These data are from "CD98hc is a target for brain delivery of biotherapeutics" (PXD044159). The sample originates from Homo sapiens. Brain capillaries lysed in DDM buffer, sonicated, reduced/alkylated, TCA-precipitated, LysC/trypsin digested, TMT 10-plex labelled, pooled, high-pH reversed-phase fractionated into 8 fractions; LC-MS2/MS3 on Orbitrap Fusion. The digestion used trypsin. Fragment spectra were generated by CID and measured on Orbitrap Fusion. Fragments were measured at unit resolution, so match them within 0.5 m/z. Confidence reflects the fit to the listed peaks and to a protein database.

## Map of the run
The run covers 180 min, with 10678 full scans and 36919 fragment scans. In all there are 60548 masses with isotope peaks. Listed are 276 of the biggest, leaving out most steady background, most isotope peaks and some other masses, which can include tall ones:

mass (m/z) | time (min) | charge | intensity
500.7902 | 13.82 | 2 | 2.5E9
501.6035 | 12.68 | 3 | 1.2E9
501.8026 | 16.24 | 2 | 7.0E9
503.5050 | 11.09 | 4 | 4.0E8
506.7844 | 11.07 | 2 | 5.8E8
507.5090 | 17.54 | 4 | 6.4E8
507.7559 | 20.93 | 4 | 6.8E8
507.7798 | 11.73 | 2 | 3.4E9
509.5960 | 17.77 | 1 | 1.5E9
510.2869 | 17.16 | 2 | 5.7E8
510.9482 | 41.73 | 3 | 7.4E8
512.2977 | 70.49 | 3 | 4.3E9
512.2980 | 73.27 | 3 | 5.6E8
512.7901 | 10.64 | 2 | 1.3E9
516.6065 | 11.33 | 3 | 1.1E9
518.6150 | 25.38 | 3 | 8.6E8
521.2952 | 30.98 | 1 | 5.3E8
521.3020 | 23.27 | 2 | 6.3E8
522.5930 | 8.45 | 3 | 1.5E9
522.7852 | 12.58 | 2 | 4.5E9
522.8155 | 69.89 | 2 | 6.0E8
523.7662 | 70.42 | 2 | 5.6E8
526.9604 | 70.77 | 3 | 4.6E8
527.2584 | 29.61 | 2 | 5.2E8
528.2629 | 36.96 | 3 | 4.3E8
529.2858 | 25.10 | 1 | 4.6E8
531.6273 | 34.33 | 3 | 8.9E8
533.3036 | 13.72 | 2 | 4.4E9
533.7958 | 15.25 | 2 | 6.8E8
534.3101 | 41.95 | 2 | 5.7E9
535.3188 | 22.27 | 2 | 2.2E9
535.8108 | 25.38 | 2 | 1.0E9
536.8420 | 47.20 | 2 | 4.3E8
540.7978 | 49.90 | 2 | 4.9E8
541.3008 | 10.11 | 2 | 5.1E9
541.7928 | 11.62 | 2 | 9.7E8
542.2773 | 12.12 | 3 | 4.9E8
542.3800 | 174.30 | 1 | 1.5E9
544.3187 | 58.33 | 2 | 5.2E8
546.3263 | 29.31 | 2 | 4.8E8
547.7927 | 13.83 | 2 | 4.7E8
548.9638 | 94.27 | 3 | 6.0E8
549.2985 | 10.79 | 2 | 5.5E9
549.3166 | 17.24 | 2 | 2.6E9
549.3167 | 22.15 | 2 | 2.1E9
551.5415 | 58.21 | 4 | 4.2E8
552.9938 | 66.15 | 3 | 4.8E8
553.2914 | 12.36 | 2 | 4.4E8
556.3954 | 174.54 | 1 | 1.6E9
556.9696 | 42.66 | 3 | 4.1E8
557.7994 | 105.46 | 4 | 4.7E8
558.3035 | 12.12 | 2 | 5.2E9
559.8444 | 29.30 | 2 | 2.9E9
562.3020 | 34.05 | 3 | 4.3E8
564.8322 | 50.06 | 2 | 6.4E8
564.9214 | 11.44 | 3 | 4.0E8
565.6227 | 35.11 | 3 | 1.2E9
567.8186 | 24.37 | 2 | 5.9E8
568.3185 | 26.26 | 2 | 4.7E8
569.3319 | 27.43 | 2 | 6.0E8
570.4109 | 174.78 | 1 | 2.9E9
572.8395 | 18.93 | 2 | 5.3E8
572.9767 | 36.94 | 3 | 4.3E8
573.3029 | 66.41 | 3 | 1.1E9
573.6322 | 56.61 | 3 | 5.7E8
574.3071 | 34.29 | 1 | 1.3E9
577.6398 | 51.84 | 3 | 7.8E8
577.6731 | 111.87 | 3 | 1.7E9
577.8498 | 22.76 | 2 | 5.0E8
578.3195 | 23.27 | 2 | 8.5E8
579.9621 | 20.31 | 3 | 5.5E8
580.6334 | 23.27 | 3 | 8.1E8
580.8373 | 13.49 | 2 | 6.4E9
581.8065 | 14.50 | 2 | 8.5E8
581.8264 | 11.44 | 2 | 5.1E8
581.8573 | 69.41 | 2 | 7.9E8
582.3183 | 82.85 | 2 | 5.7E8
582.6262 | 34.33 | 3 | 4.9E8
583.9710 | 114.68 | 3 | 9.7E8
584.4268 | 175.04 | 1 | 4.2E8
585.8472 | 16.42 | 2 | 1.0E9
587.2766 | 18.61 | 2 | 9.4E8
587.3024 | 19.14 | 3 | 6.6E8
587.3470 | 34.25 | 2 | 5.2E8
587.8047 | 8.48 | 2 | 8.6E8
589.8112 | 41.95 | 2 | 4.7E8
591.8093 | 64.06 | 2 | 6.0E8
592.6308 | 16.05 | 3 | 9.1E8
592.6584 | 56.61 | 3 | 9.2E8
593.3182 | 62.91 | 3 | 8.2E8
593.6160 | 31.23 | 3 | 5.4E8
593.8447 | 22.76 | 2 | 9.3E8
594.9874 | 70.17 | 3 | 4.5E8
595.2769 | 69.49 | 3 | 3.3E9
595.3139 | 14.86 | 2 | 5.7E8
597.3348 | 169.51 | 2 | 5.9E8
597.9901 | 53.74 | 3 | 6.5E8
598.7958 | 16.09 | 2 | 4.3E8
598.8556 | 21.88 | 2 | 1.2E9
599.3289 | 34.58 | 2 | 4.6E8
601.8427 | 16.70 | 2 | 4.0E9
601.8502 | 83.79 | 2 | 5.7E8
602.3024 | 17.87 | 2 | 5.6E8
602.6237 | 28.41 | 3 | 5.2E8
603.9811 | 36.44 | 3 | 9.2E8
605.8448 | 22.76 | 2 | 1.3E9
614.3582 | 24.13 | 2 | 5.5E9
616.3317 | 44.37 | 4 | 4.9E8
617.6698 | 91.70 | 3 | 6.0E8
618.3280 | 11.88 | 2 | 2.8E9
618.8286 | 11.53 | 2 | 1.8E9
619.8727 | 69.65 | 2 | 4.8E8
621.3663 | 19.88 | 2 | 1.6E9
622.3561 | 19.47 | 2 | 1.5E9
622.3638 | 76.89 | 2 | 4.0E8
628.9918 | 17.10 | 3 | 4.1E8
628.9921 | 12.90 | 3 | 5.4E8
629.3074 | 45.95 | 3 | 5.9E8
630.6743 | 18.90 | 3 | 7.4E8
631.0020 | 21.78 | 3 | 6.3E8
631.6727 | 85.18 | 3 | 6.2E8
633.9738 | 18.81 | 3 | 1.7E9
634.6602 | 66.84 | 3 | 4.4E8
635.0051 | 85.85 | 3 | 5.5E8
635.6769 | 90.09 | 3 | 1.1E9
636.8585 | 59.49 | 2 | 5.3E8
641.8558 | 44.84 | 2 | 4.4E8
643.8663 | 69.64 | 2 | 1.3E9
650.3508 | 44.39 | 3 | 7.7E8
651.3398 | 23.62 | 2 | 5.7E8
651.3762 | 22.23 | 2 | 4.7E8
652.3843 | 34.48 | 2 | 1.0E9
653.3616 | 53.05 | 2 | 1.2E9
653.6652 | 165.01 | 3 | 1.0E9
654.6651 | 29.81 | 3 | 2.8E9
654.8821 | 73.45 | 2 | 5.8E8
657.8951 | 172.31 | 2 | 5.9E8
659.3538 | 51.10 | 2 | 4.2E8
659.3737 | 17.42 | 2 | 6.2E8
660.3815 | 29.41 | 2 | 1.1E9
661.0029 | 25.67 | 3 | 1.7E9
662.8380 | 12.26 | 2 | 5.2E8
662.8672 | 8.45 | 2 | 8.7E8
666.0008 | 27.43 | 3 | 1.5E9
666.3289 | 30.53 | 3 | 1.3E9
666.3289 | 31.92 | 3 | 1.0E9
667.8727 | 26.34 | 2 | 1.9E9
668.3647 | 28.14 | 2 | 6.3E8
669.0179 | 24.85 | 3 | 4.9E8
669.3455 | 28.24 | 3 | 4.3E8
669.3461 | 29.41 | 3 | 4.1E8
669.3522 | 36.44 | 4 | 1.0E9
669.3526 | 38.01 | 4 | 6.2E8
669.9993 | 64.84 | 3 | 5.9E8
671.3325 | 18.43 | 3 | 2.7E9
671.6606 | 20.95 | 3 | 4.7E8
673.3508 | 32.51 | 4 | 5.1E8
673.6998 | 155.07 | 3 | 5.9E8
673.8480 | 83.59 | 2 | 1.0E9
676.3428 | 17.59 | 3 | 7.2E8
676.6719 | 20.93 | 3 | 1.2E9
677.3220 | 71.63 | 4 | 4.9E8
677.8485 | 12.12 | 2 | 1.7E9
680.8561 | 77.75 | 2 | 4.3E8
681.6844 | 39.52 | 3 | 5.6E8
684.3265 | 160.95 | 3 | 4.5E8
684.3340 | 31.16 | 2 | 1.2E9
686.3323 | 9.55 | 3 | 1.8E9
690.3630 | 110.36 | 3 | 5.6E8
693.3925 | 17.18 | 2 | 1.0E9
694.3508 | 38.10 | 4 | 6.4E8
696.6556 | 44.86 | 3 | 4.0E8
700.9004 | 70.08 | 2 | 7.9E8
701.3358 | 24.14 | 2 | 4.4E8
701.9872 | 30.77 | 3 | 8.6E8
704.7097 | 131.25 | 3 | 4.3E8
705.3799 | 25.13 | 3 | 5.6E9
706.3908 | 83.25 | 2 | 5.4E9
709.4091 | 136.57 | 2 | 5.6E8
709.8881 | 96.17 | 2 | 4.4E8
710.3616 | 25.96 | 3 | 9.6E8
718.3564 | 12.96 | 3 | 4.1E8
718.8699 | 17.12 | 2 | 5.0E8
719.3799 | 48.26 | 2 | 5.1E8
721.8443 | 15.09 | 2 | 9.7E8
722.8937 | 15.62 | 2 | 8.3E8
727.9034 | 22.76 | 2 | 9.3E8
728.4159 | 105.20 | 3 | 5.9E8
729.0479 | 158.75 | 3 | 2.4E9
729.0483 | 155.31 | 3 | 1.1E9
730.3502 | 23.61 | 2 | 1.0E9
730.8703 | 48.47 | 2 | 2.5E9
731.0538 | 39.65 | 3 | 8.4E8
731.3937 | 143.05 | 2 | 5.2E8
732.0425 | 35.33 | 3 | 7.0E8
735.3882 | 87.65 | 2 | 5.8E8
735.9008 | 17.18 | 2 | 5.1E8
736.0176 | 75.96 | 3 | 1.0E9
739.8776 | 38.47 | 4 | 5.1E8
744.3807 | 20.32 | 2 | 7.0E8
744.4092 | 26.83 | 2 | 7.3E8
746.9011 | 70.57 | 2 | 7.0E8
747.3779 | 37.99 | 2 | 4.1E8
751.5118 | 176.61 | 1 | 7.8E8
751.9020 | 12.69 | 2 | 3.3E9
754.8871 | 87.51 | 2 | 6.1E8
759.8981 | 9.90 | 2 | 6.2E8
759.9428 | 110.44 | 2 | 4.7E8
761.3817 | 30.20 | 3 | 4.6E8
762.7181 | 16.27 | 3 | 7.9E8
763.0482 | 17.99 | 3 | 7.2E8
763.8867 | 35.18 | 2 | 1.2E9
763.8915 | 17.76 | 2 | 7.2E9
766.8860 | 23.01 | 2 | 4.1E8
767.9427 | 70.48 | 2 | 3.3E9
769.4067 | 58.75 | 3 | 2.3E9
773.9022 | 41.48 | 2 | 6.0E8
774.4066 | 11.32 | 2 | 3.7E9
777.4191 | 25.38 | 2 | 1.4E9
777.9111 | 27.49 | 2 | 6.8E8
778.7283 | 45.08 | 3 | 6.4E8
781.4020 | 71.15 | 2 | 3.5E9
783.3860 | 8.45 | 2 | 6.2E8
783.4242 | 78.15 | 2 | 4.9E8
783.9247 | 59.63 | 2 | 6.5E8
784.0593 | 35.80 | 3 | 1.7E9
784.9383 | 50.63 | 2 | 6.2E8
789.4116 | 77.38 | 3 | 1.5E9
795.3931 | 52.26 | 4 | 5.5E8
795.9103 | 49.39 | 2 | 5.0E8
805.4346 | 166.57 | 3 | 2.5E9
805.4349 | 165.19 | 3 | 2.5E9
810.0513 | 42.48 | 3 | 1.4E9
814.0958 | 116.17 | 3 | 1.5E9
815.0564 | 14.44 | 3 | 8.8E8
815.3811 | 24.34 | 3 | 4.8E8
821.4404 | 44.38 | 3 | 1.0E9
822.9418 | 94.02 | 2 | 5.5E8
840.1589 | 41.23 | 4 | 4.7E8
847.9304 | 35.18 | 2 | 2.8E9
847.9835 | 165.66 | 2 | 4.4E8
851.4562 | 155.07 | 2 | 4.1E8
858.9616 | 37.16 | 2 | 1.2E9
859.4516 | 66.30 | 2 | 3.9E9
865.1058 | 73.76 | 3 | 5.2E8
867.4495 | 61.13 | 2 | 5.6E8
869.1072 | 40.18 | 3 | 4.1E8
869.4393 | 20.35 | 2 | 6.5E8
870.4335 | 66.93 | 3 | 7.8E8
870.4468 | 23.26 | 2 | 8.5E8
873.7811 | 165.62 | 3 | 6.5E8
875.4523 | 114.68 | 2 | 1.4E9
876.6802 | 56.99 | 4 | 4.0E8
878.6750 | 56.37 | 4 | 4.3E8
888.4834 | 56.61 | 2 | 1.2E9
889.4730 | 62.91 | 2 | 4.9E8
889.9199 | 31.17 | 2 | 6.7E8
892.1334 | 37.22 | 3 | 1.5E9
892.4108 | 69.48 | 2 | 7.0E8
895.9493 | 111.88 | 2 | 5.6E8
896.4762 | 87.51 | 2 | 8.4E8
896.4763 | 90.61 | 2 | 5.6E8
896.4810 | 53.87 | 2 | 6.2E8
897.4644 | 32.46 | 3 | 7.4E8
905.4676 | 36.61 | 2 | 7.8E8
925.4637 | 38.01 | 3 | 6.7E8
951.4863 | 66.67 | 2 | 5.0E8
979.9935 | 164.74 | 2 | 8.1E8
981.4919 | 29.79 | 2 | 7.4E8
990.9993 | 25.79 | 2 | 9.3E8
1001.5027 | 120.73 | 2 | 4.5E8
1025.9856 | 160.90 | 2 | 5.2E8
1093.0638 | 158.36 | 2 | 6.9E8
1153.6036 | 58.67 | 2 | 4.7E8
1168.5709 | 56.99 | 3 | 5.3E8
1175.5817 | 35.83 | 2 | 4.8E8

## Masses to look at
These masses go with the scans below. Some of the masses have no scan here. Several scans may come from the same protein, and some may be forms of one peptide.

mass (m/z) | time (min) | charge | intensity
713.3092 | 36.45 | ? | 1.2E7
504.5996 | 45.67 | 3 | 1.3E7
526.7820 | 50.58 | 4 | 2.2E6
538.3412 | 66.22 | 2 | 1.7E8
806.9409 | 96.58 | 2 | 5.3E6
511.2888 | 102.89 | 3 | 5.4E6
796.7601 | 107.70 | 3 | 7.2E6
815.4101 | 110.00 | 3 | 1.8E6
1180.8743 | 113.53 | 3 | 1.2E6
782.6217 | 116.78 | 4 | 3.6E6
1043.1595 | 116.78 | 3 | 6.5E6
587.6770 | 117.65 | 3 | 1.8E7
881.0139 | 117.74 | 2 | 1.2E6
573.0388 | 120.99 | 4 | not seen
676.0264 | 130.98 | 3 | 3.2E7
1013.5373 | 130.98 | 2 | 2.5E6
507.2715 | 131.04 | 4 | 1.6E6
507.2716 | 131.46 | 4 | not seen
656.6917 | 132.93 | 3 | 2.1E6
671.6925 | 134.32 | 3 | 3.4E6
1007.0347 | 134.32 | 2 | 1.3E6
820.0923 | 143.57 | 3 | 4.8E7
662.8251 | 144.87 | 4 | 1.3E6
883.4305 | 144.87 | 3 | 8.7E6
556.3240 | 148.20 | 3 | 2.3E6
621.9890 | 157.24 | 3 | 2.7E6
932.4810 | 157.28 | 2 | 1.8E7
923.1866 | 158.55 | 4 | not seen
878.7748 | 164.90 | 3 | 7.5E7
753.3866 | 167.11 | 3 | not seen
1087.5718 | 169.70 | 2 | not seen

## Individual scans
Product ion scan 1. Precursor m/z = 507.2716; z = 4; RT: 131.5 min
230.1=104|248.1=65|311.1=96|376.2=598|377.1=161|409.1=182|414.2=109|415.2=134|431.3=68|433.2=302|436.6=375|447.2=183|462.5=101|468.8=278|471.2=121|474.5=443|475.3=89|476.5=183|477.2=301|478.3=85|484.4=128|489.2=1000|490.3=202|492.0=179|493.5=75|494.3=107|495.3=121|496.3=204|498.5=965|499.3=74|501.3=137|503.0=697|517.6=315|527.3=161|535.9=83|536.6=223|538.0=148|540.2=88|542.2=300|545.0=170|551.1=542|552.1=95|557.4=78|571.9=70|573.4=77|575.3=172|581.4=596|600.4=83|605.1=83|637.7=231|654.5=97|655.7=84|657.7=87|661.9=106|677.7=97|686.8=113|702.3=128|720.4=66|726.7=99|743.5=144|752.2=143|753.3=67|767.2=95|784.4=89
Candidate: HATALEELSEQLEQAK(+229.16)
Probability correct: 99%
From: Myosin-10 (MYH10, P35580)
Assigned peaks: y1 at 376.2, y1 M+1 at 377.1, b8++ at 433.2, y2 at 447.2, b9++ at 477.2, b5 at 494.3, prec-H2O++++ at 503.0, y3-H2O at 557.4, y3 at 575.3, y8++ at 581.4, y9++ at 637.7, b12++ at 661.9, y10++ at 702.3, b7 at 752.2, b7 M+1 at 753.3, y11++ at 767.2

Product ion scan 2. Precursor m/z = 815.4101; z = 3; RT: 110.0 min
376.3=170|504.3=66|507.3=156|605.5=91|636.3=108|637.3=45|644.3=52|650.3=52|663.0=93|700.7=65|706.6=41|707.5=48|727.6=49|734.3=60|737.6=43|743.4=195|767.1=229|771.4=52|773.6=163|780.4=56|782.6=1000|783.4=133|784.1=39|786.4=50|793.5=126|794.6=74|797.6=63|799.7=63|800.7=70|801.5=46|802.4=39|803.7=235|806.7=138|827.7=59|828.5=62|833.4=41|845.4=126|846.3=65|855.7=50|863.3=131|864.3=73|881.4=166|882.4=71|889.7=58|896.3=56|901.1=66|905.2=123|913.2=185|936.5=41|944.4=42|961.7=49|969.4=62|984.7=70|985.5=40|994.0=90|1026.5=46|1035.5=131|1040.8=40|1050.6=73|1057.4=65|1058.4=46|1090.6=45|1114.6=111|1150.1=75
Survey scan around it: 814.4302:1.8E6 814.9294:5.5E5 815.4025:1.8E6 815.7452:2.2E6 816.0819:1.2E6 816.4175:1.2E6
Candidate: YSILSESTPGSLSGTEQAEMK(+229.16)
Probability correct: 99%
From: Ankyrin-1 (ANK1, P16157)
Assigned peaks: y1 at 376.3, y2 at 507.3, y9++ at 605.5, y3 at 636.3, y3 M+1 at 637.3, y4 at 707.5, y13-H2O++ at 773.6, b7 at 780.4, y13++ at 782.6, b8-H2O at 863.3, b8-H2O M+1 at 864.3, b8 at 881.4, b8 M+1 at 882.4, b18++ at 905.2, b19++ at 969.4, b10 at 1035.5

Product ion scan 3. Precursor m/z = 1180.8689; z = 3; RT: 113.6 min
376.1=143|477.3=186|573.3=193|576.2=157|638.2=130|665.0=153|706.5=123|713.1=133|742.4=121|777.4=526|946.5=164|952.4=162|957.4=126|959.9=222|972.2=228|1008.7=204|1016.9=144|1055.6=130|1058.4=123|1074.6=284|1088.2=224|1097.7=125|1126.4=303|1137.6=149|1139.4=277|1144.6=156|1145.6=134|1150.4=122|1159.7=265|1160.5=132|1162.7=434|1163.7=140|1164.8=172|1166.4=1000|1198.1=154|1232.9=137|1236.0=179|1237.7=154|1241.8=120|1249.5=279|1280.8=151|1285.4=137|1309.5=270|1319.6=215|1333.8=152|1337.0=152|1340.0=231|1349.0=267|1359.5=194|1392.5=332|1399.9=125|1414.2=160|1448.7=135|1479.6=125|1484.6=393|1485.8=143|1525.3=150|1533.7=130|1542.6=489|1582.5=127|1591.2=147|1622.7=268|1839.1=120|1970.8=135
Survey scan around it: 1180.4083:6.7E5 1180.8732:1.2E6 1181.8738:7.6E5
Candidate: (+229.16)-DLDGTC(+57.02)SLHTTASTLDDDGN(+0.98)YTIMAANPQGR
Probability correct: 45%
Other candidates: (+229.16)-DLDGTC(+57.02)SLHTTASTLDDDGNYTIMAANPQGR at M+1 (confidence 25%)
The extra dalton could be deamidation or an isotope peak.
From: Palladin (PALLD, Q8WX93), if the peptide is right
Assigned peaks (top candidate): b3 at 573.3, y9 at 957.4, b16++ at 959.9, b17++ at 1016.9, y10 at 1058.4, b18++ at 1074.6, y21-H2O++ at 1097.7, y12-NH3 at 1319.6, b23++ at 1349.0, y28++ at 1484.6, b27++ or y29++ at 1542.6, b28-H2O++ at 1582.5, b28++ at 1591.2

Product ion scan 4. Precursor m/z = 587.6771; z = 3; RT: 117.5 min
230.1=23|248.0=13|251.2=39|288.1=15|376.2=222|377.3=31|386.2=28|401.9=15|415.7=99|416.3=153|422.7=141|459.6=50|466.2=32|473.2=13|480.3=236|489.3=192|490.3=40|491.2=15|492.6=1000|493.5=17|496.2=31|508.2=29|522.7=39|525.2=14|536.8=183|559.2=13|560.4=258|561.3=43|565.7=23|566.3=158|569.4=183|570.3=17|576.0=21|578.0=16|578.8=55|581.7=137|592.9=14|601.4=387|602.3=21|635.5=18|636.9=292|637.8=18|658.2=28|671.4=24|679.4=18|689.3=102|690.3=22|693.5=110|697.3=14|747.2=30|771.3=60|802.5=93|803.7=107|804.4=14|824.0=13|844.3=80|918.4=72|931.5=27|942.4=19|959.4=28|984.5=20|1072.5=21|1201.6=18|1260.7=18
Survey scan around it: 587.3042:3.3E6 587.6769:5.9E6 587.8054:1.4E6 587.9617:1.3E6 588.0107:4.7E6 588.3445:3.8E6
Candidate: (+229.16)-RDLSEELEALK(+229.16)
Probability correct: 99%
From: Myosin-10 (MYH10, P35580)
Assigned peaks: b2++ at 251.2, y1 at 376.2, y1 M+1 at 377.3, b1 at 386.2, b5++ at 415.7, y6++ at 466.2, b6++ at 480.3, y2 at 489.3, y2 M+1 at 490.3, b7++ at 536.8, y3 at 560.4, y3 M+1 at 561.3, prec-H2O+++ at 581.7, b8++ at 601.4, b9++ at 636.9, y4-H2O at 671.4, y4 at 689.3, y4 M+1 at 690.3, b10++ at 693.5, y5 at 802.5, y6 at 931.5, b6 at 959.4, b7 at 1072.5, b8 at 1201.6, y9 at 1260.7

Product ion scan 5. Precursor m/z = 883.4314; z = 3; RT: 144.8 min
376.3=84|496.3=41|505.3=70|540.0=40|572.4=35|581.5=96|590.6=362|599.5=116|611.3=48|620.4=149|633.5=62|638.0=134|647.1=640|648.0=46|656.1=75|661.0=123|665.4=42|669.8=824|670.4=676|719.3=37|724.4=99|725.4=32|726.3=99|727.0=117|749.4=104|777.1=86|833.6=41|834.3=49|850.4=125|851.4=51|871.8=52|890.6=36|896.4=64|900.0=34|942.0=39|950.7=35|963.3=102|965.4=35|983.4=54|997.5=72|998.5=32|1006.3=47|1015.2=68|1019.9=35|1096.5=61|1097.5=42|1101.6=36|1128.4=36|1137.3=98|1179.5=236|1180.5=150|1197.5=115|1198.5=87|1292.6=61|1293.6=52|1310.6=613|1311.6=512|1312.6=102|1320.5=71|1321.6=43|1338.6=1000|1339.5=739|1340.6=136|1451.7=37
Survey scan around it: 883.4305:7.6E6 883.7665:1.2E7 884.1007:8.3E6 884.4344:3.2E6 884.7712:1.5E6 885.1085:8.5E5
Candidate: HSTGIDIGDSLTIPDEFTEDEK(+229.16)
Probability correct: 99%
From: Mitochondrial adenyl nucleotide antiporter SLC25A24 (SLC25A24, Q6NUK1)
Assigned peaks: y1 at 376.3, b5 at 496.3, y2 at 505.3, b12-H2O++ at 590.6, b12++ at 599.5, b6 at 611.3, y3 at 620.4, b13-H2O++ at 647.1, b13++ at 656.1, y9++ at 669.8, b7 at 724.4, b7 M+1 at 725.4, y10++ at 726.3, y4 at 749.4, y11++ at 777.1, y12++ at 833.6, y5 at 850.4, y5 M+1 at 851.4, b9 at 896.4, b17++ at 900.0, b18++ at 950.7, y15++ at 963.3, b10-H2O at 965.4, b10 at 983.4, y6 at 997.5, y6 M+1 at 998.5, b19++ at 1015.2, b11 at 1096.5, b11 M+1 at 1097.5, b21++ at 1137.3, b12-H2O at 1179.5, b12-H2O M+1 at 1180.5, b12 at 1197.5, b12 M+1 at 1198.5, b13 at 1310.6, b13 M+1 at 1311.6, y9-H2O at 1320.5, y9 at 1338.6, y9 M+1 at 1339.5, y10 at 1451.7

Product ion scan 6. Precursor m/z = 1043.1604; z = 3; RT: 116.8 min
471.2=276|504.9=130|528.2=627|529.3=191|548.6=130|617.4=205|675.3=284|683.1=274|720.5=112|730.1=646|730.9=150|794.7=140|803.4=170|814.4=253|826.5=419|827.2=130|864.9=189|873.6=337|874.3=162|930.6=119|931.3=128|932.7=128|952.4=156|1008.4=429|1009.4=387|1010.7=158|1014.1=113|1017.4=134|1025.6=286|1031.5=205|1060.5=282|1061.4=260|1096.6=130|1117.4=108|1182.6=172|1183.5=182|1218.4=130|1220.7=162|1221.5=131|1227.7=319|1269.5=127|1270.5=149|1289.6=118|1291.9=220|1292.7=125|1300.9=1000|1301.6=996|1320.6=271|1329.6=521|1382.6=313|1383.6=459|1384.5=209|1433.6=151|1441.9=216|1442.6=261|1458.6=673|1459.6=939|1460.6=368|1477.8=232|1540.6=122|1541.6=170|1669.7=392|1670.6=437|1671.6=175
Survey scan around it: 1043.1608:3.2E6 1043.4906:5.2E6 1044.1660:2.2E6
Candidate: (+229.16)-GESFDSGVSSSIGTEPDSVEQQFGPGAAR
Probability correct: 90%
From: Zinc finger and BTB domain-containing protein 20 (ZBTB20, Q9HC78)
Assigned peaks: y5 at 471.2, y6 at 528.2, y6 M+1 at 529.3, y7 at 675.3, y14++ at 730.1, y15++ at 794.7, y8 at 803.4, b15-H2O++ at 826.5, y17++ at 873.6, y9 at 931.3, b8 at 1008.4, y20++ at 1017.4, y21++ or y10 at 1060.5, b11 at 1269.5, b23++ at 1300.9, b24++ at 1329.6, b12 at 1382.6, y14 at 1458.6, b14 at 1540.6, b15 at 1669.7

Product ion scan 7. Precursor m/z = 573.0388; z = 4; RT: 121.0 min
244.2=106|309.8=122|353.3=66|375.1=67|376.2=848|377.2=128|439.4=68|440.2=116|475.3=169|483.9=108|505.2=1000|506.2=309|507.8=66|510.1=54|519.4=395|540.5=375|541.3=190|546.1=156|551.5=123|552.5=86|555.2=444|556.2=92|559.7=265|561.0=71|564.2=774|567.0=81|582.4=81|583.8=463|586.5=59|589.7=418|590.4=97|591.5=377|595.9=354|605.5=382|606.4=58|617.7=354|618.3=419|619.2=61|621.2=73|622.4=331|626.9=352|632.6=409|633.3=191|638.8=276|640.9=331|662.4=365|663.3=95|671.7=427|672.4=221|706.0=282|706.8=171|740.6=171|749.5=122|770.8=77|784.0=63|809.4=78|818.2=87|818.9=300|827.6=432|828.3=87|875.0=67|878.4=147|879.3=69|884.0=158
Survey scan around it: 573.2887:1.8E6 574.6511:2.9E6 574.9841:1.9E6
Candidate: (+229.16)-DFEQEMATAASSSSLEK(+229.16)
Probability correct: 99%
From: Actin, cytoplasmic 2 (ACTG1, P63261) (or a close relative)
Assigned peaks: y3++ at 309.8, y4++ at 353.3, y1 at 376.2, y1 M+1 at 377.2, y7++ at 483.9, y2 at 505.2, y2 M+1 at 506.2, y8++ at 519.4, y9++ at 555.2, b8-H2O++ at 582.4, b8++ at 591.5, y10++ at 605.5, y3 at 618.3, y3 M+1 at 619.2, b3 at 621.2, b9++ at 626.9, y11++ at 640.9, b10++ at 662.4, b11++ at 706.0, b12++ or b4 at 749.5, y13++ at 770.8, b5 at 878.4, b15-H2O++ at 884.0

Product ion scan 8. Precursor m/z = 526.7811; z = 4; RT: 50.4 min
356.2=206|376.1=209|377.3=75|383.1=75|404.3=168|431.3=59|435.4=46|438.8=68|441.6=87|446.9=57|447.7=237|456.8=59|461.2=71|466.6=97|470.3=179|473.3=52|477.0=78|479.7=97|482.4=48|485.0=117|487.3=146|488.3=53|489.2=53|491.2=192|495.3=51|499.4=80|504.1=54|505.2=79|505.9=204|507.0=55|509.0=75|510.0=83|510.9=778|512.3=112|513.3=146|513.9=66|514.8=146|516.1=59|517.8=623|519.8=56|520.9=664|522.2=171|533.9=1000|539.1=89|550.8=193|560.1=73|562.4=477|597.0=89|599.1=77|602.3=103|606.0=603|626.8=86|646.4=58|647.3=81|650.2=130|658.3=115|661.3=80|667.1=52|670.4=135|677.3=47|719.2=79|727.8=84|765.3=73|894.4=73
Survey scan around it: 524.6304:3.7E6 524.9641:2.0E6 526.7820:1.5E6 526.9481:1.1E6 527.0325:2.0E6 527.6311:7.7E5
Candidate: (+229.16)-QEYDESGPSIVHR(+0.98)K(+229.16)
Probability correct: 80%
From: Actin, cytoplasmic 2 (ACTG1, P63261) (or a close relative), if the peptide is right
Assigned peaks: y1 at 376.1, b2-NH3 at 470.3, b2 at 487.3, b2 M+1 at 488.3, b7-H2O++ at 510.9, b7++ at 519.8, prec-H2O++++ at 522.2, y7++ at 533.9, y8++ at 562.4, y9++ at 606.0, b3 at 650.2, y3 or y10++ at 670.4, y11++ at 727.8, b4 at 765.3, b5 at 894.4

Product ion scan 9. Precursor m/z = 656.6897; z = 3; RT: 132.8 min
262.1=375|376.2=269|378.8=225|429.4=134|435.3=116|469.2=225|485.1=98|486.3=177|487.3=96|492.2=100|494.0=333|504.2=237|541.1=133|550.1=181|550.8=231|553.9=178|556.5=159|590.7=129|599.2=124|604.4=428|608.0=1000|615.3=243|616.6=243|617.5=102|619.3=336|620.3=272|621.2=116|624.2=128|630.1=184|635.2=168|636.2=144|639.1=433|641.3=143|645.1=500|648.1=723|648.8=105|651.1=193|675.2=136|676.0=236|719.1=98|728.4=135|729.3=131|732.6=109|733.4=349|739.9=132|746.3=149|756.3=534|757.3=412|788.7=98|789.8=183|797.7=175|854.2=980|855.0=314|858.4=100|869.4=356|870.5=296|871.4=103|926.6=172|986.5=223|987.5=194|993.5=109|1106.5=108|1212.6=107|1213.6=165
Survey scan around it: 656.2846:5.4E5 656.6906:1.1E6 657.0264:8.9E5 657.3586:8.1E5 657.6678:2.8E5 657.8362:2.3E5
Candidate: K(+229.16)QELEEILHDLESR
Probability correct: 95%
From: Myosin-10 (MYH10, P35580)
Assigned peaks: y2 at 262.1, y6++ at 378.8, b5++ at 429.4, y7++ at 435.3, b2-NH3 at 469.2, b2 at 486.3, y8++ at 492.2, b6++ at 494.0, y4 at 504.2, y9++ at 556.5, b3 at 615.3, y5 at 619.3, b4 at 728.4, y6 at 756.3, b11++ at 789.8, b12++ at 854.2, y7 at 869.4, b6 at 986.5, b8 at 1212.6

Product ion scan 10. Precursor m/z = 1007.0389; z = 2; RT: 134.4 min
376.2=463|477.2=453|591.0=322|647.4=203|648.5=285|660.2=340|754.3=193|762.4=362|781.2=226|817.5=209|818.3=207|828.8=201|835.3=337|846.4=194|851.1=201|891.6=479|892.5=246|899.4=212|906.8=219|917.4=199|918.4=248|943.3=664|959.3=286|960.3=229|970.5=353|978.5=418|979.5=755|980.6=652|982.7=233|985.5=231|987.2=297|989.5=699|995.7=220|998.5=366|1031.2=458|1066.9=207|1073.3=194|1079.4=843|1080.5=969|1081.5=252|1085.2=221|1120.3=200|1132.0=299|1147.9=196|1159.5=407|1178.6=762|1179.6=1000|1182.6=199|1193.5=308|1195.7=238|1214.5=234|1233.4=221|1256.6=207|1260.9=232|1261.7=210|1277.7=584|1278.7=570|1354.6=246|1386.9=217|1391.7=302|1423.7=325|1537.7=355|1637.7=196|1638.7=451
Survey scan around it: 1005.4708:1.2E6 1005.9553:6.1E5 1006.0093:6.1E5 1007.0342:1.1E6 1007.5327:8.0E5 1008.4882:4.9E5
Candidate: STGFETLVVTSEDGITK(+229.16)
Probability correct: 99%
From: Enoyl-CoA delta isomerase 2 (ECI2, O75521)
Assigned peaks: y1 at 376.2, y2 at 477.2, y4 at 647.4, y5 at 762.4, b8 at 835.3, y6 at 891.6, y6 M+1 at 892.5, y7 at 978.5, y8 at 1079.4, y9 at 1178.6, b12-H2O at 1233.4, y10 at 1277.7, y10 M+1 at 1278.7, b14 at 1423.7, b16 at 1637.7

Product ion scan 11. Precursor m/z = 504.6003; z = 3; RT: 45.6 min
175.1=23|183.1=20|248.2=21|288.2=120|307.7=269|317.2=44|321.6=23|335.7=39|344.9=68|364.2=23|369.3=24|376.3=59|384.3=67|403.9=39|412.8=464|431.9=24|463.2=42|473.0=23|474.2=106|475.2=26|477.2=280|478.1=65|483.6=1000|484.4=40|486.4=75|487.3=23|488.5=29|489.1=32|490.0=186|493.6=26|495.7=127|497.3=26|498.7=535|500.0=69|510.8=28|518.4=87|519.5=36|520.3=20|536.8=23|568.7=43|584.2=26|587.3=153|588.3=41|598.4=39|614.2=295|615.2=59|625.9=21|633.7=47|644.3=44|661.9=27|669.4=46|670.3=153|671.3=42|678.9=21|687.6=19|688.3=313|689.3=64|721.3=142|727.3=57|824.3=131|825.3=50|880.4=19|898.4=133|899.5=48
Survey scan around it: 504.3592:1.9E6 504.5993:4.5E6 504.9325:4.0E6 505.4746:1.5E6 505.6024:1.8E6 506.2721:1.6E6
Candidate: (+229.16)-DELTPLHC(+57.02)AAR
Probability correct: 99%
From: Ankyrin-1 (ANK1, P16157)
Assigned peaks: y1 at 175.1, y5++ at 307.7, y6++ at 364.2, y7++ at 412.8, y8++ at 463.2, b2 at 474.2, b2 M+1 at 475.2, y4 at 477.2, y4 M+1 at 478.1, prec-H2O+++ at 498.7, b7++ at 518.4, y10++ at 584.2, b3 at 587.3, b3 M+1 at 588.3, b8++ at 598.4, y5 at 614.2, y5 M+1 at 615.2, b9++ at 633.7, b10++ at 669.4, b4-H2O at 670.3, b4-H2O M+1 at 671.3, b4 at 688.3, b4 M+1 at 689.3, y6 at 727.3, y7 at 824.3, y7 M+1 at 825.3, b6-H2O at 880.4, b6 at 898.4, b6 M+1 at 899.5

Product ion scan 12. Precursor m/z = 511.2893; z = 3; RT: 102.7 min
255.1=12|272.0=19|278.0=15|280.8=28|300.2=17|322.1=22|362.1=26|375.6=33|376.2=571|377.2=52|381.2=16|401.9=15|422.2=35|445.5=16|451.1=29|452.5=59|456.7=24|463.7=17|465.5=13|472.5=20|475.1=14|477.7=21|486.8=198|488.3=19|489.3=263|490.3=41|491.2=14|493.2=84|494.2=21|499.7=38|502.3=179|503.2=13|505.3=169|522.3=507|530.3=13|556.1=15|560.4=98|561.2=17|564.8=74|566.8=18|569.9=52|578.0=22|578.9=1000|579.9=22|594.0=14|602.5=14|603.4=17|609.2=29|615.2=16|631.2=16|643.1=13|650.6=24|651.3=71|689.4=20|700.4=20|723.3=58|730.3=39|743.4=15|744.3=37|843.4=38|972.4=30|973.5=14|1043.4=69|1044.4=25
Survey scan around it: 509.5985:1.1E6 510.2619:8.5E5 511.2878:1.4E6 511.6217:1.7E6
Relative to scan 4, this peptide measures about 229.16 Da lighter. Shared peaks include that scan's y1, y2, y3 and y4. Moved by the same mass, divided by the ion's charge: scan 4's b6 to 730.3, b7 to 843.4, b7++ to 422.2, b8 to 972.4, b8++ to 486.8.
Candidate: RDLSEELEALK(+229.16)
Probability correct: 99%
From: Myosin-10 (MYH10, P35580)
Assigned peaks: y3++ at 280.8, y1 at 376.2, y1 M+1 at 377.2, b7++ at 422.2, b8-H2O++ at 477.7, b8++ at 486.8, y2 at 489.3, y2 M+1 at 490.3, prec-H2O+++ at 505.3, b9++ at 522.3, y3 at 560.4, y3 M+1 at 561.2, b10-H2O++ at 569.9, b10++ at 578.9, y4 at 689.4, b6 at 730.3, b7 at 843.4, b8 at 972.4, b8 M+1 at 973.5, b9 at 1043.4, b9 M+1 at 1044.4

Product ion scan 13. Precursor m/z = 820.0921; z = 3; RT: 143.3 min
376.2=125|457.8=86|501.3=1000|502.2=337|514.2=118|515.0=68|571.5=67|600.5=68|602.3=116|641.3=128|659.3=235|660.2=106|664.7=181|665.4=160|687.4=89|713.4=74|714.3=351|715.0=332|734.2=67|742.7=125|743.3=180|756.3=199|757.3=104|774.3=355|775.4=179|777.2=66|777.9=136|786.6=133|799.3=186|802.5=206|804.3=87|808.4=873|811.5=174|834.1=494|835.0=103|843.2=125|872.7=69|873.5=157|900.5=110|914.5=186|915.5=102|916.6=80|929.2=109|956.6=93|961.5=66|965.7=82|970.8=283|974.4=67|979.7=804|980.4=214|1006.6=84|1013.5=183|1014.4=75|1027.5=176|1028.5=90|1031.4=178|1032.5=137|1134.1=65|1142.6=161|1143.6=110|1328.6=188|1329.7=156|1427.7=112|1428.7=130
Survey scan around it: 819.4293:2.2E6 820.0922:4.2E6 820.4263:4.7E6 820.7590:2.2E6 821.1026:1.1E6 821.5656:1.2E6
Candidate: (+229.16)-SEGALQVLDGEVGSLDGTPQTR
Probability correct: 99%
From: KN motif and ankyrin repeat domain-containing protein 3 (KANK3, Q6NY19)
Assigned peaks: y4 at 501.3, y4 M+1 at 502.2, b10++ at 600.5, y5 at 602.3, y6-H2O at 641.3, y6 at 659.3, y6 M+1 at 660.2, b11++ at 664.7, b5 at 687.4, b12++ at 714.3, b13++ at 743.3, y7-H2O at 756.3, y7 at 774.3, y7 M+1 at 775.4, b14-H2O++ at 777.2, b14++ at 786.6, b15-H2O++ at 834.1, b15++ at 843.2, b16++ at 900.5, b7 at 914.5, b7 M+1 at 915.5, b17++ at 929.2, y9 at 974.4, b18++ at 979.7, y10-H2O at 1013.5, y10-H2O M+1 at 1014.4, b8 at 1027.5, b8 M+1 at 1028.5, y10 at 1031.4, y10 M+1 at 1032.5, b9 at 1142.6, b9 M+1 at 1143.6, b11 at 1328.6, b11 M+1 at 1329.7, b12 at 1427.7

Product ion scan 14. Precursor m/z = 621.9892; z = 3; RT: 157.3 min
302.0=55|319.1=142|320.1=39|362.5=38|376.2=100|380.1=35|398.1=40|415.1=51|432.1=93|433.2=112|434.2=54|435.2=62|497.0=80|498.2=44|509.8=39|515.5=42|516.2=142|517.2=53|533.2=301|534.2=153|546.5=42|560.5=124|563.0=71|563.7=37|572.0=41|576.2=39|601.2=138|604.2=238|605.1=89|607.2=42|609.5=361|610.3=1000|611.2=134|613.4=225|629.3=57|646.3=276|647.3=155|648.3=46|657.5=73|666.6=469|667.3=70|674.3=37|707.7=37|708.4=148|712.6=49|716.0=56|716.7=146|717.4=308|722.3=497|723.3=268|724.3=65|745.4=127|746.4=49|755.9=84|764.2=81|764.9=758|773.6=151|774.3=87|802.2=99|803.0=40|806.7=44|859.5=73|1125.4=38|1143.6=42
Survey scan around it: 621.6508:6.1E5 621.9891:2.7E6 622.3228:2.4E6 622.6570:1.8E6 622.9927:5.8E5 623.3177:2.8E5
Candidate: (+229.16)-SYELPDGQVITIGNE
Probability correct: 99%
From: Actin, cytoplasmic 2 (ACTG1, P63261) (or a close relative)
Assigned peaks: y3 at 319.1, y4-NH3 at 415.1, y4 at 432.1, y5-NH3 at 516.2, y5-NH3 M+1 at 517.2, y5 at 533.2, b8++ at 560.5, b9++ at 610.3, y6-NH3 at 629.3, y6 at 646.3, y6 M+1 at 647.3, b10++ at 666.6, b11++ at 716.7, b4 at 722.3, b4 M+1 at 723.3, y7 at 745.4, y7 M+1 at 746.4, b12++ at 773.6, b13++ at 802.2

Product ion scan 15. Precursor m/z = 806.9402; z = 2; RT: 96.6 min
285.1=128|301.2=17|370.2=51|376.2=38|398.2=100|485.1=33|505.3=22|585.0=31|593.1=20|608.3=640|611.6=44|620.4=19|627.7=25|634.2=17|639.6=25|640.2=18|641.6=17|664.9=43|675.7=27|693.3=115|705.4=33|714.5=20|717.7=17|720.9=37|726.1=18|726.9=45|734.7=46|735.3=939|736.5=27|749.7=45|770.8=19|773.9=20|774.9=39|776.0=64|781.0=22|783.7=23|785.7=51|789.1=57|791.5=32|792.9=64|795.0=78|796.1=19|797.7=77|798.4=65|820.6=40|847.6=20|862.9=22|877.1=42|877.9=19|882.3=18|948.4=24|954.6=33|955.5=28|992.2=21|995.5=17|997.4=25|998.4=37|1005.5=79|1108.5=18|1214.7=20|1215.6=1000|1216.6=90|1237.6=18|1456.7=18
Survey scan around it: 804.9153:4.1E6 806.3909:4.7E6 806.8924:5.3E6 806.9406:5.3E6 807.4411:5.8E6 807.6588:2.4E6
Candidate: NLGIPLGQDAEEK(+229.16)
Probability correct: 99%
From: Mitochondrial adenyl nucleotide antiporter SLC25A24 (SLC25A24, Q6NUK1)
Assigned peaks: b3 at 285.1, a4 at 370.2, y1 at 376.2, b4 at 398.2, y2 at 505.3, b6 at 608.3, y10++ at 664.9, y11++ at 693.3, y4 at 705.4, y6 at 948.4, y7 at 1005.5, y9 at 1215.6, y9 M+1 at 1216.6, b12 at 1237.6

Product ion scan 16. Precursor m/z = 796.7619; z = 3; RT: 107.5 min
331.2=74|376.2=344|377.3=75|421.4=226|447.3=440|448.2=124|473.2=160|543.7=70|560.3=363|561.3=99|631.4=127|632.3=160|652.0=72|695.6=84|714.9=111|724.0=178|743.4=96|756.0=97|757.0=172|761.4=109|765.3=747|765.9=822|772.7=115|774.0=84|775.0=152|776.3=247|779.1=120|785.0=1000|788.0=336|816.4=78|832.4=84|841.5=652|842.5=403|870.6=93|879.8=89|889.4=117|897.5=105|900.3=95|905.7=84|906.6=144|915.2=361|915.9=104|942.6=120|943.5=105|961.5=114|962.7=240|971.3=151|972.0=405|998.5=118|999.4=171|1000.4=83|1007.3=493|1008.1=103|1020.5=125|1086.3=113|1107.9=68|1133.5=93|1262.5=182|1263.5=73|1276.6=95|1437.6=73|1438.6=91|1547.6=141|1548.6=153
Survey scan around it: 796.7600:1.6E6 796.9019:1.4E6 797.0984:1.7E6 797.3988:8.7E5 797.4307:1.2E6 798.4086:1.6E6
Candidate: (+229.16)-N(+0.98)GASPNEVSSDGTTPLAIAK(+229.16)
Probability correct: 95%
From: Ankyrin-1 (ANK1, P16157)
Assigned peaks: y1 at 376.2, y1 M+1 at 377.3, y6++ at 421.4, y2 at 447.3, y2 M+1 at 448.2, b3 at 473.2, b9++ at 543.7, y3 at 560.3, y3 M+1 at 561.3, y4 at 631.4, y11++ at 652.0, y12++ at 695.6, b13-H2O++ at 714.9, b13++ at 724.0, b14-H2O++ at 765.3, y6 at 841.5, y6 M+1 at 842.5, b16-H2O++ at 870.6, b16++ at 879.8, b7 at 900.3, y16++ or b17++ at 915.2, y7 at 942.6, b18-H2O++ at 962.7, b8 at 999.4, b8 M+1 at 1000.4, b19++ at 1007.3, b14 at 1547.6, b14 M+1 at 1548.6

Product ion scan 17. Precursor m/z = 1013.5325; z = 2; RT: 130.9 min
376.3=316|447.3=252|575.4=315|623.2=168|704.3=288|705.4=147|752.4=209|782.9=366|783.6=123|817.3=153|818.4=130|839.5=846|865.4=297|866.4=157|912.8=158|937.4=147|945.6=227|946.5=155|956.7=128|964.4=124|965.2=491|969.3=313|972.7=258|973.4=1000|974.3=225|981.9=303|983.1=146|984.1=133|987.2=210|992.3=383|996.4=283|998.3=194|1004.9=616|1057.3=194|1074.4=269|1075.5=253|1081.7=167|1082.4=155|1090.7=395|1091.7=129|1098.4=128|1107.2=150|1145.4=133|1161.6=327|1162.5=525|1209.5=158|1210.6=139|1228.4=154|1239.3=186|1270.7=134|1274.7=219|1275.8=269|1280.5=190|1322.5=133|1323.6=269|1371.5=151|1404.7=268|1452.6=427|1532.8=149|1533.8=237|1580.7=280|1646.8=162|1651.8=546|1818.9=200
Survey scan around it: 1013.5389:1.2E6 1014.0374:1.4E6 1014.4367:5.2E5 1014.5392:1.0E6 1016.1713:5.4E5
The same neutral mass as scan 1, at another charge. Recurring here: that scan's b7, y1, y2 and y3.
Candidate: HATALEELSEQLEQAK(+229.16)
Probability correct: 99%
From: Myosin-10 (MYH10, P35580)
Assigned peaks: y1 at 376.3, y2 at 447.3, y3 at 575.4, b6 at 623.2, y4 at 704.3, y4 M+1 at 705.4, b7 at 752.4, b8 at 865.4, b8 M+1 at 866.4, y6 at 945.6, y6 M+1 at 946.5, prec-H2O++ at 1004.9, y7 at 1074.4, y8 at 1161.6, b11 at 1209.5, b11 M+1 at 1210.6, y9 at 1274.7, b12 at 1322.5, y11 at 1532.8

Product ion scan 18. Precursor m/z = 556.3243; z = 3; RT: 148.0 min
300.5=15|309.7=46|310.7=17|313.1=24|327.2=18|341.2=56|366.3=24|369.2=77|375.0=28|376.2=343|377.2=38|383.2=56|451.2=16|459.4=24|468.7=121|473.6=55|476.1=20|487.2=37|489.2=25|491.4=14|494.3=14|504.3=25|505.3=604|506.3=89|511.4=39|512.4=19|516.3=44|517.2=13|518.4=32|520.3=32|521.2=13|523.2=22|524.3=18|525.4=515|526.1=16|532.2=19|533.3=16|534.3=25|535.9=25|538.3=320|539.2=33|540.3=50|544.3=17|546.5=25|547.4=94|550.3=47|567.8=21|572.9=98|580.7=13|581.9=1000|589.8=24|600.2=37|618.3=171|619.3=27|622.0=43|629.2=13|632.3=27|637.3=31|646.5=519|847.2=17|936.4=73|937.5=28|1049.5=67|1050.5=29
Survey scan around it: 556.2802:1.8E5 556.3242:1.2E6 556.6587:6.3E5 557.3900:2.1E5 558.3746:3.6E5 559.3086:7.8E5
Candidate: EGHVETVLALLEK(+229.16)
Probability correct: 80%
From: Ankyrin-1 (ANK1, P16157), if the peptide is right
Assigned peaks: y3++ at 309.7, y1 at 376.2, y1 M+1 at 377.2, b9++ at 468.7, y2-H2O at 487.2, y2 at 505.3, y2 M+1 at 506.3, b10++ at 525.4, b11-H2O++ at 572.9, b11++ at 581.9, y3 at 618.3, y3 M+1 at 619.3, b12++ at 646.5, b9 at 936.4, b9 M+1 at 937.5, b10 at 1049.5, b10 M+1 at 1050.5

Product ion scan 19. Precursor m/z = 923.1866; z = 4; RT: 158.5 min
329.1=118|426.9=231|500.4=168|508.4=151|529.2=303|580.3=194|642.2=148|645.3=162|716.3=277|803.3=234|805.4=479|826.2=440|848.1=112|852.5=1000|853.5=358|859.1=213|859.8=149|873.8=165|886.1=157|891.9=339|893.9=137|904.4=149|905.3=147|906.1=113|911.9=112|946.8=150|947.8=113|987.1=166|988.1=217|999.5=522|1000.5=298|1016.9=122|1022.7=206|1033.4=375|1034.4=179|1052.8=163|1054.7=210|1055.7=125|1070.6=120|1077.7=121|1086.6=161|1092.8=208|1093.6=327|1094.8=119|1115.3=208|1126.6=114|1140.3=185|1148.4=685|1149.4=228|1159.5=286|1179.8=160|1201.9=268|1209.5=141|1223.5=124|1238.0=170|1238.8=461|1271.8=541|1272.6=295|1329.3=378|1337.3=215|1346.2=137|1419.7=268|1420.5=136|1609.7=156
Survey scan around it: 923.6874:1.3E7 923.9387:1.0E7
Candidate: (+229.16)-ASQEASTEDPSGEQAQEEDQADSAFPLLSLGPR
Probability correct: 99%
From: Isoform 2 of Phosphatidylinositol 3,4,5-trisphosphate-dependent Rac exchanger 1 protein (PREX1, Q8TCU6-2) (or a close relative)
Assigned peaks: y3 at 329.1, y8++ at 426.9, y9++ at 500.4, y5 at 529.2, y6 at 642.2, b4 at 645.3, b5 at 716.3, b6 at 803.3, y8 at 852.5, y8 M+1 at 853.5, b7 at 904.4, y18++ at 987.1, b17++ at 988.1, y9 at 999.5, y9 M+1 at 1000.5, y19++ at 1022.7, b8 at 1033.4, b8 M+1 at 1034.4, y10 at 1070.6, y20++ at 1086.6, b9 at 1148.4, b9 M+1 at 1149.4, y22++ at 1179.8, b21++ at 1209.5, y23++ at 1223.5, y24++ at 1271.8, y12 at 1272.6, y25++ at 1329.3, b24++ at 1346.2, b25++ at 1419.7

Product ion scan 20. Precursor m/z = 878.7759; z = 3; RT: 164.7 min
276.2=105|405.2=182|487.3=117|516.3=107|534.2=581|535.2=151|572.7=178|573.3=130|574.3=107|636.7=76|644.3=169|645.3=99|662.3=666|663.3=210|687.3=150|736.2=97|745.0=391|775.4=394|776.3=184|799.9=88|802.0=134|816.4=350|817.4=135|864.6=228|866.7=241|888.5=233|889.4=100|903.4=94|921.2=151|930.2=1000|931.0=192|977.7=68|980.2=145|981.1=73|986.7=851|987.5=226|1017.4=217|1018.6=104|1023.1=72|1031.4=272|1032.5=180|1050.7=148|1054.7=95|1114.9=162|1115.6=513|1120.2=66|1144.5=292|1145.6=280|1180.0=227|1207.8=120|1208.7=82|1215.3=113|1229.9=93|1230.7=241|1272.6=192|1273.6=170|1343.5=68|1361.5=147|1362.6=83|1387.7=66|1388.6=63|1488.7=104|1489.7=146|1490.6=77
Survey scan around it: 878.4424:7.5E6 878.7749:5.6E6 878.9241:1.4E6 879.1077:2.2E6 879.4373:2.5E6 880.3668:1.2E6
Candidate: (+229.16)-DAASLESQLQDTQELLQEETR at M+1
Probability correct: 90%
From: Myosin-10 (MYH10, P35580)
Assigned peaks: y2 at 276.2, y3 at 405.2, b3 at 487.3, y4 at 534.2, y4 M+1 at 535.2, b10++ at 636.7, y5-H2O at 644.3, y5 at 662.3, y5 M+1 at 663.3, b5 at 687.3, b12++ at 745.0, y6 at 775.4, y6 M+1 at 776.3, b13-H2O++ at 799.9, y13++ at 802.0, b6 at 816.4, b6 M+1 at 817.4, b14-H2O++ at 864.6, y7 at 888.5, y7 M+1 at 889.4, b7 at 903.4, b15++ at 930.2, b16-H2O++ at 977.7, b16++ at 986.7, y8 at 1017.4, y8 M+1 at 1018.6, b8 at 1031.4, b8 M+1 at 1032.5, b17++ at 1050.7, b18++ at 1114.9, b9 at 1144.5, y9 at 1145.6, b10 at 1272.6, b10 M+1 at 1273.6, y11-H2O at 1343.5, y11 at 1361.5, y11 M+1 at 1362.6, b11 at 1387.7, b11 M+1 at 1388.6, b12 at 1488.7, y12 at 1489.7, y12 M+1 at 1490.6

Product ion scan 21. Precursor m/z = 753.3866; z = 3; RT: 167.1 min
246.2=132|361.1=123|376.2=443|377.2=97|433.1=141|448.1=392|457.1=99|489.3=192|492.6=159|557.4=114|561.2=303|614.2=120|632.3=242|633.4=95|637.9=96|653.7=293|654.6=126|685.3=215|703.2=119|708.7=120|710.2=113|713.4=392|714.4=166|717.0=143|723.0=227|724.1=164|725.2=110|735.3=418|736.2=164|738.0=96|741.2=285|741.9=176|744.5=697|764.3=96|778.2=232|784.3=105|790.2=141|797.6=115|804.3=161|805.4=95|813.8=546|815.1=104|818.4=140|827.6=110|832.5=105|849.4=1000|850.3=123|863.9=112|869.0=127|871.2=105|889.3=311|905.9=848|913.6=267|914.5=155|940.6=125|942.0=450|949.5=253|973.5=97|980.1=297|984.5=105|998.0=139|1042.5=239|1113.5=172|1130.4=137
Candidate: (+229.16)-LEAAVAEAEQQGEAALSDAR
Probability correct: 99%
From: Keratin, type II cuticular Hb5 (KRT85, P78386) (or a close relative), a common contaminant
Assigned peaks: y2 at 246.2, y3 at 361.1, y4 at 448.1, y5 at 561.2, y6 at 632.3, y6 M+1 at 633.4, y12++ at 637.9, y7 at 703.2, b5 at 713.4, b5 M+1 at 714.4, y14++ at 738.0, b13++ at 778.2, b14++ at 813.8, y8 at 832.5, b15++ at 849.4, y9 at 889.3, b16++ at 905.9, b7 at 913.6, b7 M+1 at 914.5, b17++ or y19-H2O++ at 949.5, b8 at 984.5, b18-H2O++ at 998.0, b19++ at 1042.5, b9 at 1113.5

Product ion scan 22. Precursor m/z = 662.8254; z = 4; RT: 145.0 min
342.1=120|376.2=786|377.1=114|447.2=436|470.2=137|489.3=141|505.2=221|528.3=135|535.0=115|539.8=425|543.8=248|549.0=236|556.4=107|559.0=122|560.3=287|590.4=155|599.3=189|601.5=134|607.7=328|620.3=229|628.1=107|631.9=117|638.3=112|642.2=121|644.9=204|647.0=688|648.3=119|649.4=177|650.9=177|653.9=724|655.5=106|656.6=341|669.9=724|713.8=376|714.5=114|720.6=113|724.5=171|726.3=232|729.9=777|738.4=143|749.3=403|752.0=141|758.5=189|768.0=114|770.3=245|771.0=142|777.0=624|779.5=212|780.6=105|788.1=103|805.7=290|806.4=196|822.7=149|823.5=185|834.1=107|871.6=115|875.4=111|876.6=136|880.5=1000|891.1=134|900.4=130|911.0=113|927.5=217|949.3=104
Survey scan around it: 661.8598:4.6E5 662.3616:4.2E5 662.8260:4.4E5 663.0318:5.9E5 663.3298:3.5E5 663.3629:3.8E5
The same neutral mass as scan 5, at another charge and at about the same time. The peaks in common include scan 5's b12++, y1, y2, y3, y4, y9++ and y11++.
Candidate: HSTGIDIGDSLTIPDEFTEDEK(+229.16)
Probability correct: 90%
From: Mitochondrial adenyl nucleotide antiporter SLC25A24 (SLC25A24, Q6NUK1)
Assigned peaks: y1 at 376.2, y1 M+1 at 377.1, y2 at 505.2, b11-H2O++ at 539.8, b11++ at 549.0, b12++ at 599.3, y3 at 620.3, y9++ at 669.9, y4 at 749.3, y11++ at 777.0

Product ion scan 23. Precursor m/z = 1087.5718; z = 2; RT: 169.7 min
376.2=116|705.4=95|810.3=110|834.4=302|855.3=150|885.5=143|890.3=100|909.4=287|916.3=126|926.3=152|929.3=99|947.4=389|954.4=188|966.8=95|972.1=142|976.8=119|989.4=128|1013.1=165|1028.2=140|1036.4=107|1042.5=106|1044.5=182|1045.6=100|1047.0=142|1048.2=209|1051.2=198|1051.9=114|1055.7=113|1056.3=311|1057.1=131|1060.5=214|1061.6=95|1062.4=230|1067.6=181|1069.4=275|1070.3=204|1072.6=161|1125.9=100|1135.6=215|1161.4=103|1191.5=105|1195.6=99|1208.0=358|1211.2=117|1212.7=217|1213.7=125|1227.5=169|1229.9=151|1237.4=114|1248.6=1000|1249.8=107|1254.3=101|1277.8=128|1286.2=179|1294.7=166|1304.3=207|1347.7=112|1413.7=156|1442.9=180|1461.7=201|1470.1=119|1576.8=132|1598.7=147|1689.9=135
Candidate: LQNELDNVSTLLEEAEK(+229.16)
Probability correct: 99%
From: Myosin-10 (MYH10, P35580)
Assigned peaks: y1 at 376.2, y4 at 705.4, b7-NH3 at 810.3, y5 at 834.4, b8-NH3 at 909.4, b8 at 926.3, y6 at 947.4, y15++ at 966.8, y7-H2O at 1042.5, y7 at 1060.5, y7 M+1 at 1061.6, y8 at 1161.4, b11 at 1227.5, y9 at 1248.6, y9 M+1 at 1249.8, y10 at 1347.7, y11 at 1461.7, y12 at 1576.8, b14 at 1598.7, y13 at 1689.9

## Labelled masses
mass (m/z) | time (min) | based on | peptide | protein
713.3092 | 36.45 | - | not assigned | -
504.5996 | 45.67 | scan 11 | (+229.16)-DELTPLHC(+57.02)AAR | ANK1
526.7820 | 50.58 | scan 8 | (+229.16)-QEYDESGPSIVHR(+0.98)K(+229.16) (uncertain) | ACTG1 (or a close relative), if the peptide is right
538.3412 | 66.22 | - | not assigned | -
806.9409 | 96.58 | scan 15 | NLGIPLGQDAEEK(+229.16) | SLC25A24
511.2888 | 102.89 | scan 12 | RDLSEELEALK(+229.16) | MYH10
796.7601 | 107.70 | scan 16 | (+229.16)-N(+0.98)GASPNEVSSDGTTPLAIAK(+229.16) | ANK1
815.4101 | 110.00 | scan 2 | YSILSESTPGSLSGTEQAEMK(+229.16) | ANK1
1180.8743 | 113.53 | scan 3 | (+229.16)-DLDGTC(+57.02)SLHTTASTLDDDGN(+0.98)YTIMAANPQGR (only a guess) | PALLD, if the peptide is right
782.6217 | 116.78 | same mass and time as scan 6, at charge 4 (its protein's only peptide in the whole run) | (+229.16)-GESFDSGVSSSIGTEPDSVEQQFGPGAAR | ZBTB20 (rests on one peptide)
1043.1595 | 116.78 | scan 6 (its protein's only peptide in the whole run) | (+229.16)-GESFDSGVSSSIGTEPDSVEQQFGPGAAR | ZBTB20 (rests on one peptide)
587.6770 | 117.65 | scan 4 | (+229.16)-RDLSEELEALK(+229.16) | MYH10
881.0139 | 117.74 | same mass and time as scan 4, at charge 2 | (+229.16)-RDLSEELEALK(+229.16) | MYH10
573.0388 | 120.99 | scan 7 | (+229.16)-DFEQEMATAASSSSLEK(+229.16) | ACTG1 (or a close relative)
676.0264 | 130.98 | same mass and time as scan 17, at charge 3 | HATALEELSEQLEQAK(+229.16) | MYH10
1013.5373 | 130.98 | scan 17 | HATALEELSEQLEQAK(+229.16) | MYH10
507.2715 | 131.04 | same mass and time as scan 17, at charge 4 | HATALEELSEQLEQAK(+229.16) | MYH10
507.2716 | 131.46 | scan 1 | HATALEELSEQLEQAK(+229.16) | MYH10
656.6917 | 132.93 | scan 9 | K(+229.16)QELEEILHDLESR | MYH10
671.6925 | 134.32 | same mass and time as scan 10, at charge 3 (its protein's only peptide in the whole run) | STGFETLVVTSEDGITK(+229.16) | ECI2 (rests on one peptide)
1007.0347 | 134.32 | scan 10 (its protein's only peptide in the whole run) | STGFETLVVTSEDGITK(+229.16) | ECI2 (rests on one peptide)
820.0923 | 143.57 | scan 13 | (+229.16)-SEGALQVLDGEVGSLDGTPQTR | KANK3
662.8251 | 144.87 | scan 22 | HSTGIDIGDSLTIPDEFTEDEK(+229.16) | SLC25A24
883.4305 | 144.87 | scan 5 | HSTGIDIGDSLTIPDEFTEDEK(+229.16) | SLC25A24
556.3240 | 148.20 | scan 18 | EGHVETVLALLEK(+229.16) (uncertain) | ANK1, if the peptide is right
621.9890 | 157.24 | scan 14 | (+229.16)-SYELPDGQVITIGNE | ACTG1 (or a close relative)
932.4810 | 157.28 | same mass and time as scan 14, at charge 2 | (+229.16)-SYELPDGQVITIGNE | ACTG1 (or a close relative)
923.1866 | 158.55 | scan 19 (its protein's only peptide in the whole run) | (+229.16)-ASQEASTEDPSGEQAQEEDQADSAFPLLSLGPR | PREX1 (or a close relative) (rests on one peptide)
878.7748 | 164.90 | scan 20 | (+229.16)-DAASLESQLQDTQELLQEETR at M+1 | MYH10
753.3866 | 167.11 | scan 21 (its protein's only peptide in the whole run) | (+229.16)-LEAAVAEAEQQGEAALSDAR | KRT85 (or a close relative), a contaminant (rests on one peptide)
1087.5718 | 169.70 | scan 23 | LQNELDNVSTLLEEAEK(+229.16) | MYH10

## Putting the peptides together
- Scans 1, 4, 9, 12, 17, 20 and 23: 5 peptides of Myosin-10 (MYH10, P35580). These scans cover residues 917-930, 1142-1152, 1201-1216, 1285-1301 and 1309-1329 of its 1976 residues.
- Scans 2, 11 and 16: 3 peptides of Ankyrin-1 (ANK1, P16157). These scans cover residues 271-281, 756-775 and 1386-1406 of its 1881 residues. Scan 18 may belong here too.
- Scans 5, 15 and 22: 2 peptides of Mitochondrial adenyl nucleotide antiporter SLC25A24 (SLC25A24, Q6NUK1). These scans cover residues 50-62 and 168-189 of its 477 residues.
- Scans 7 and 14: 2 peptides of Actin, cytoplasmic 2 (ACTG1, P63261). These scans cover residues 222-253 of its 375 residues. Each could also come from a close relative. Scan 8 may belong here too.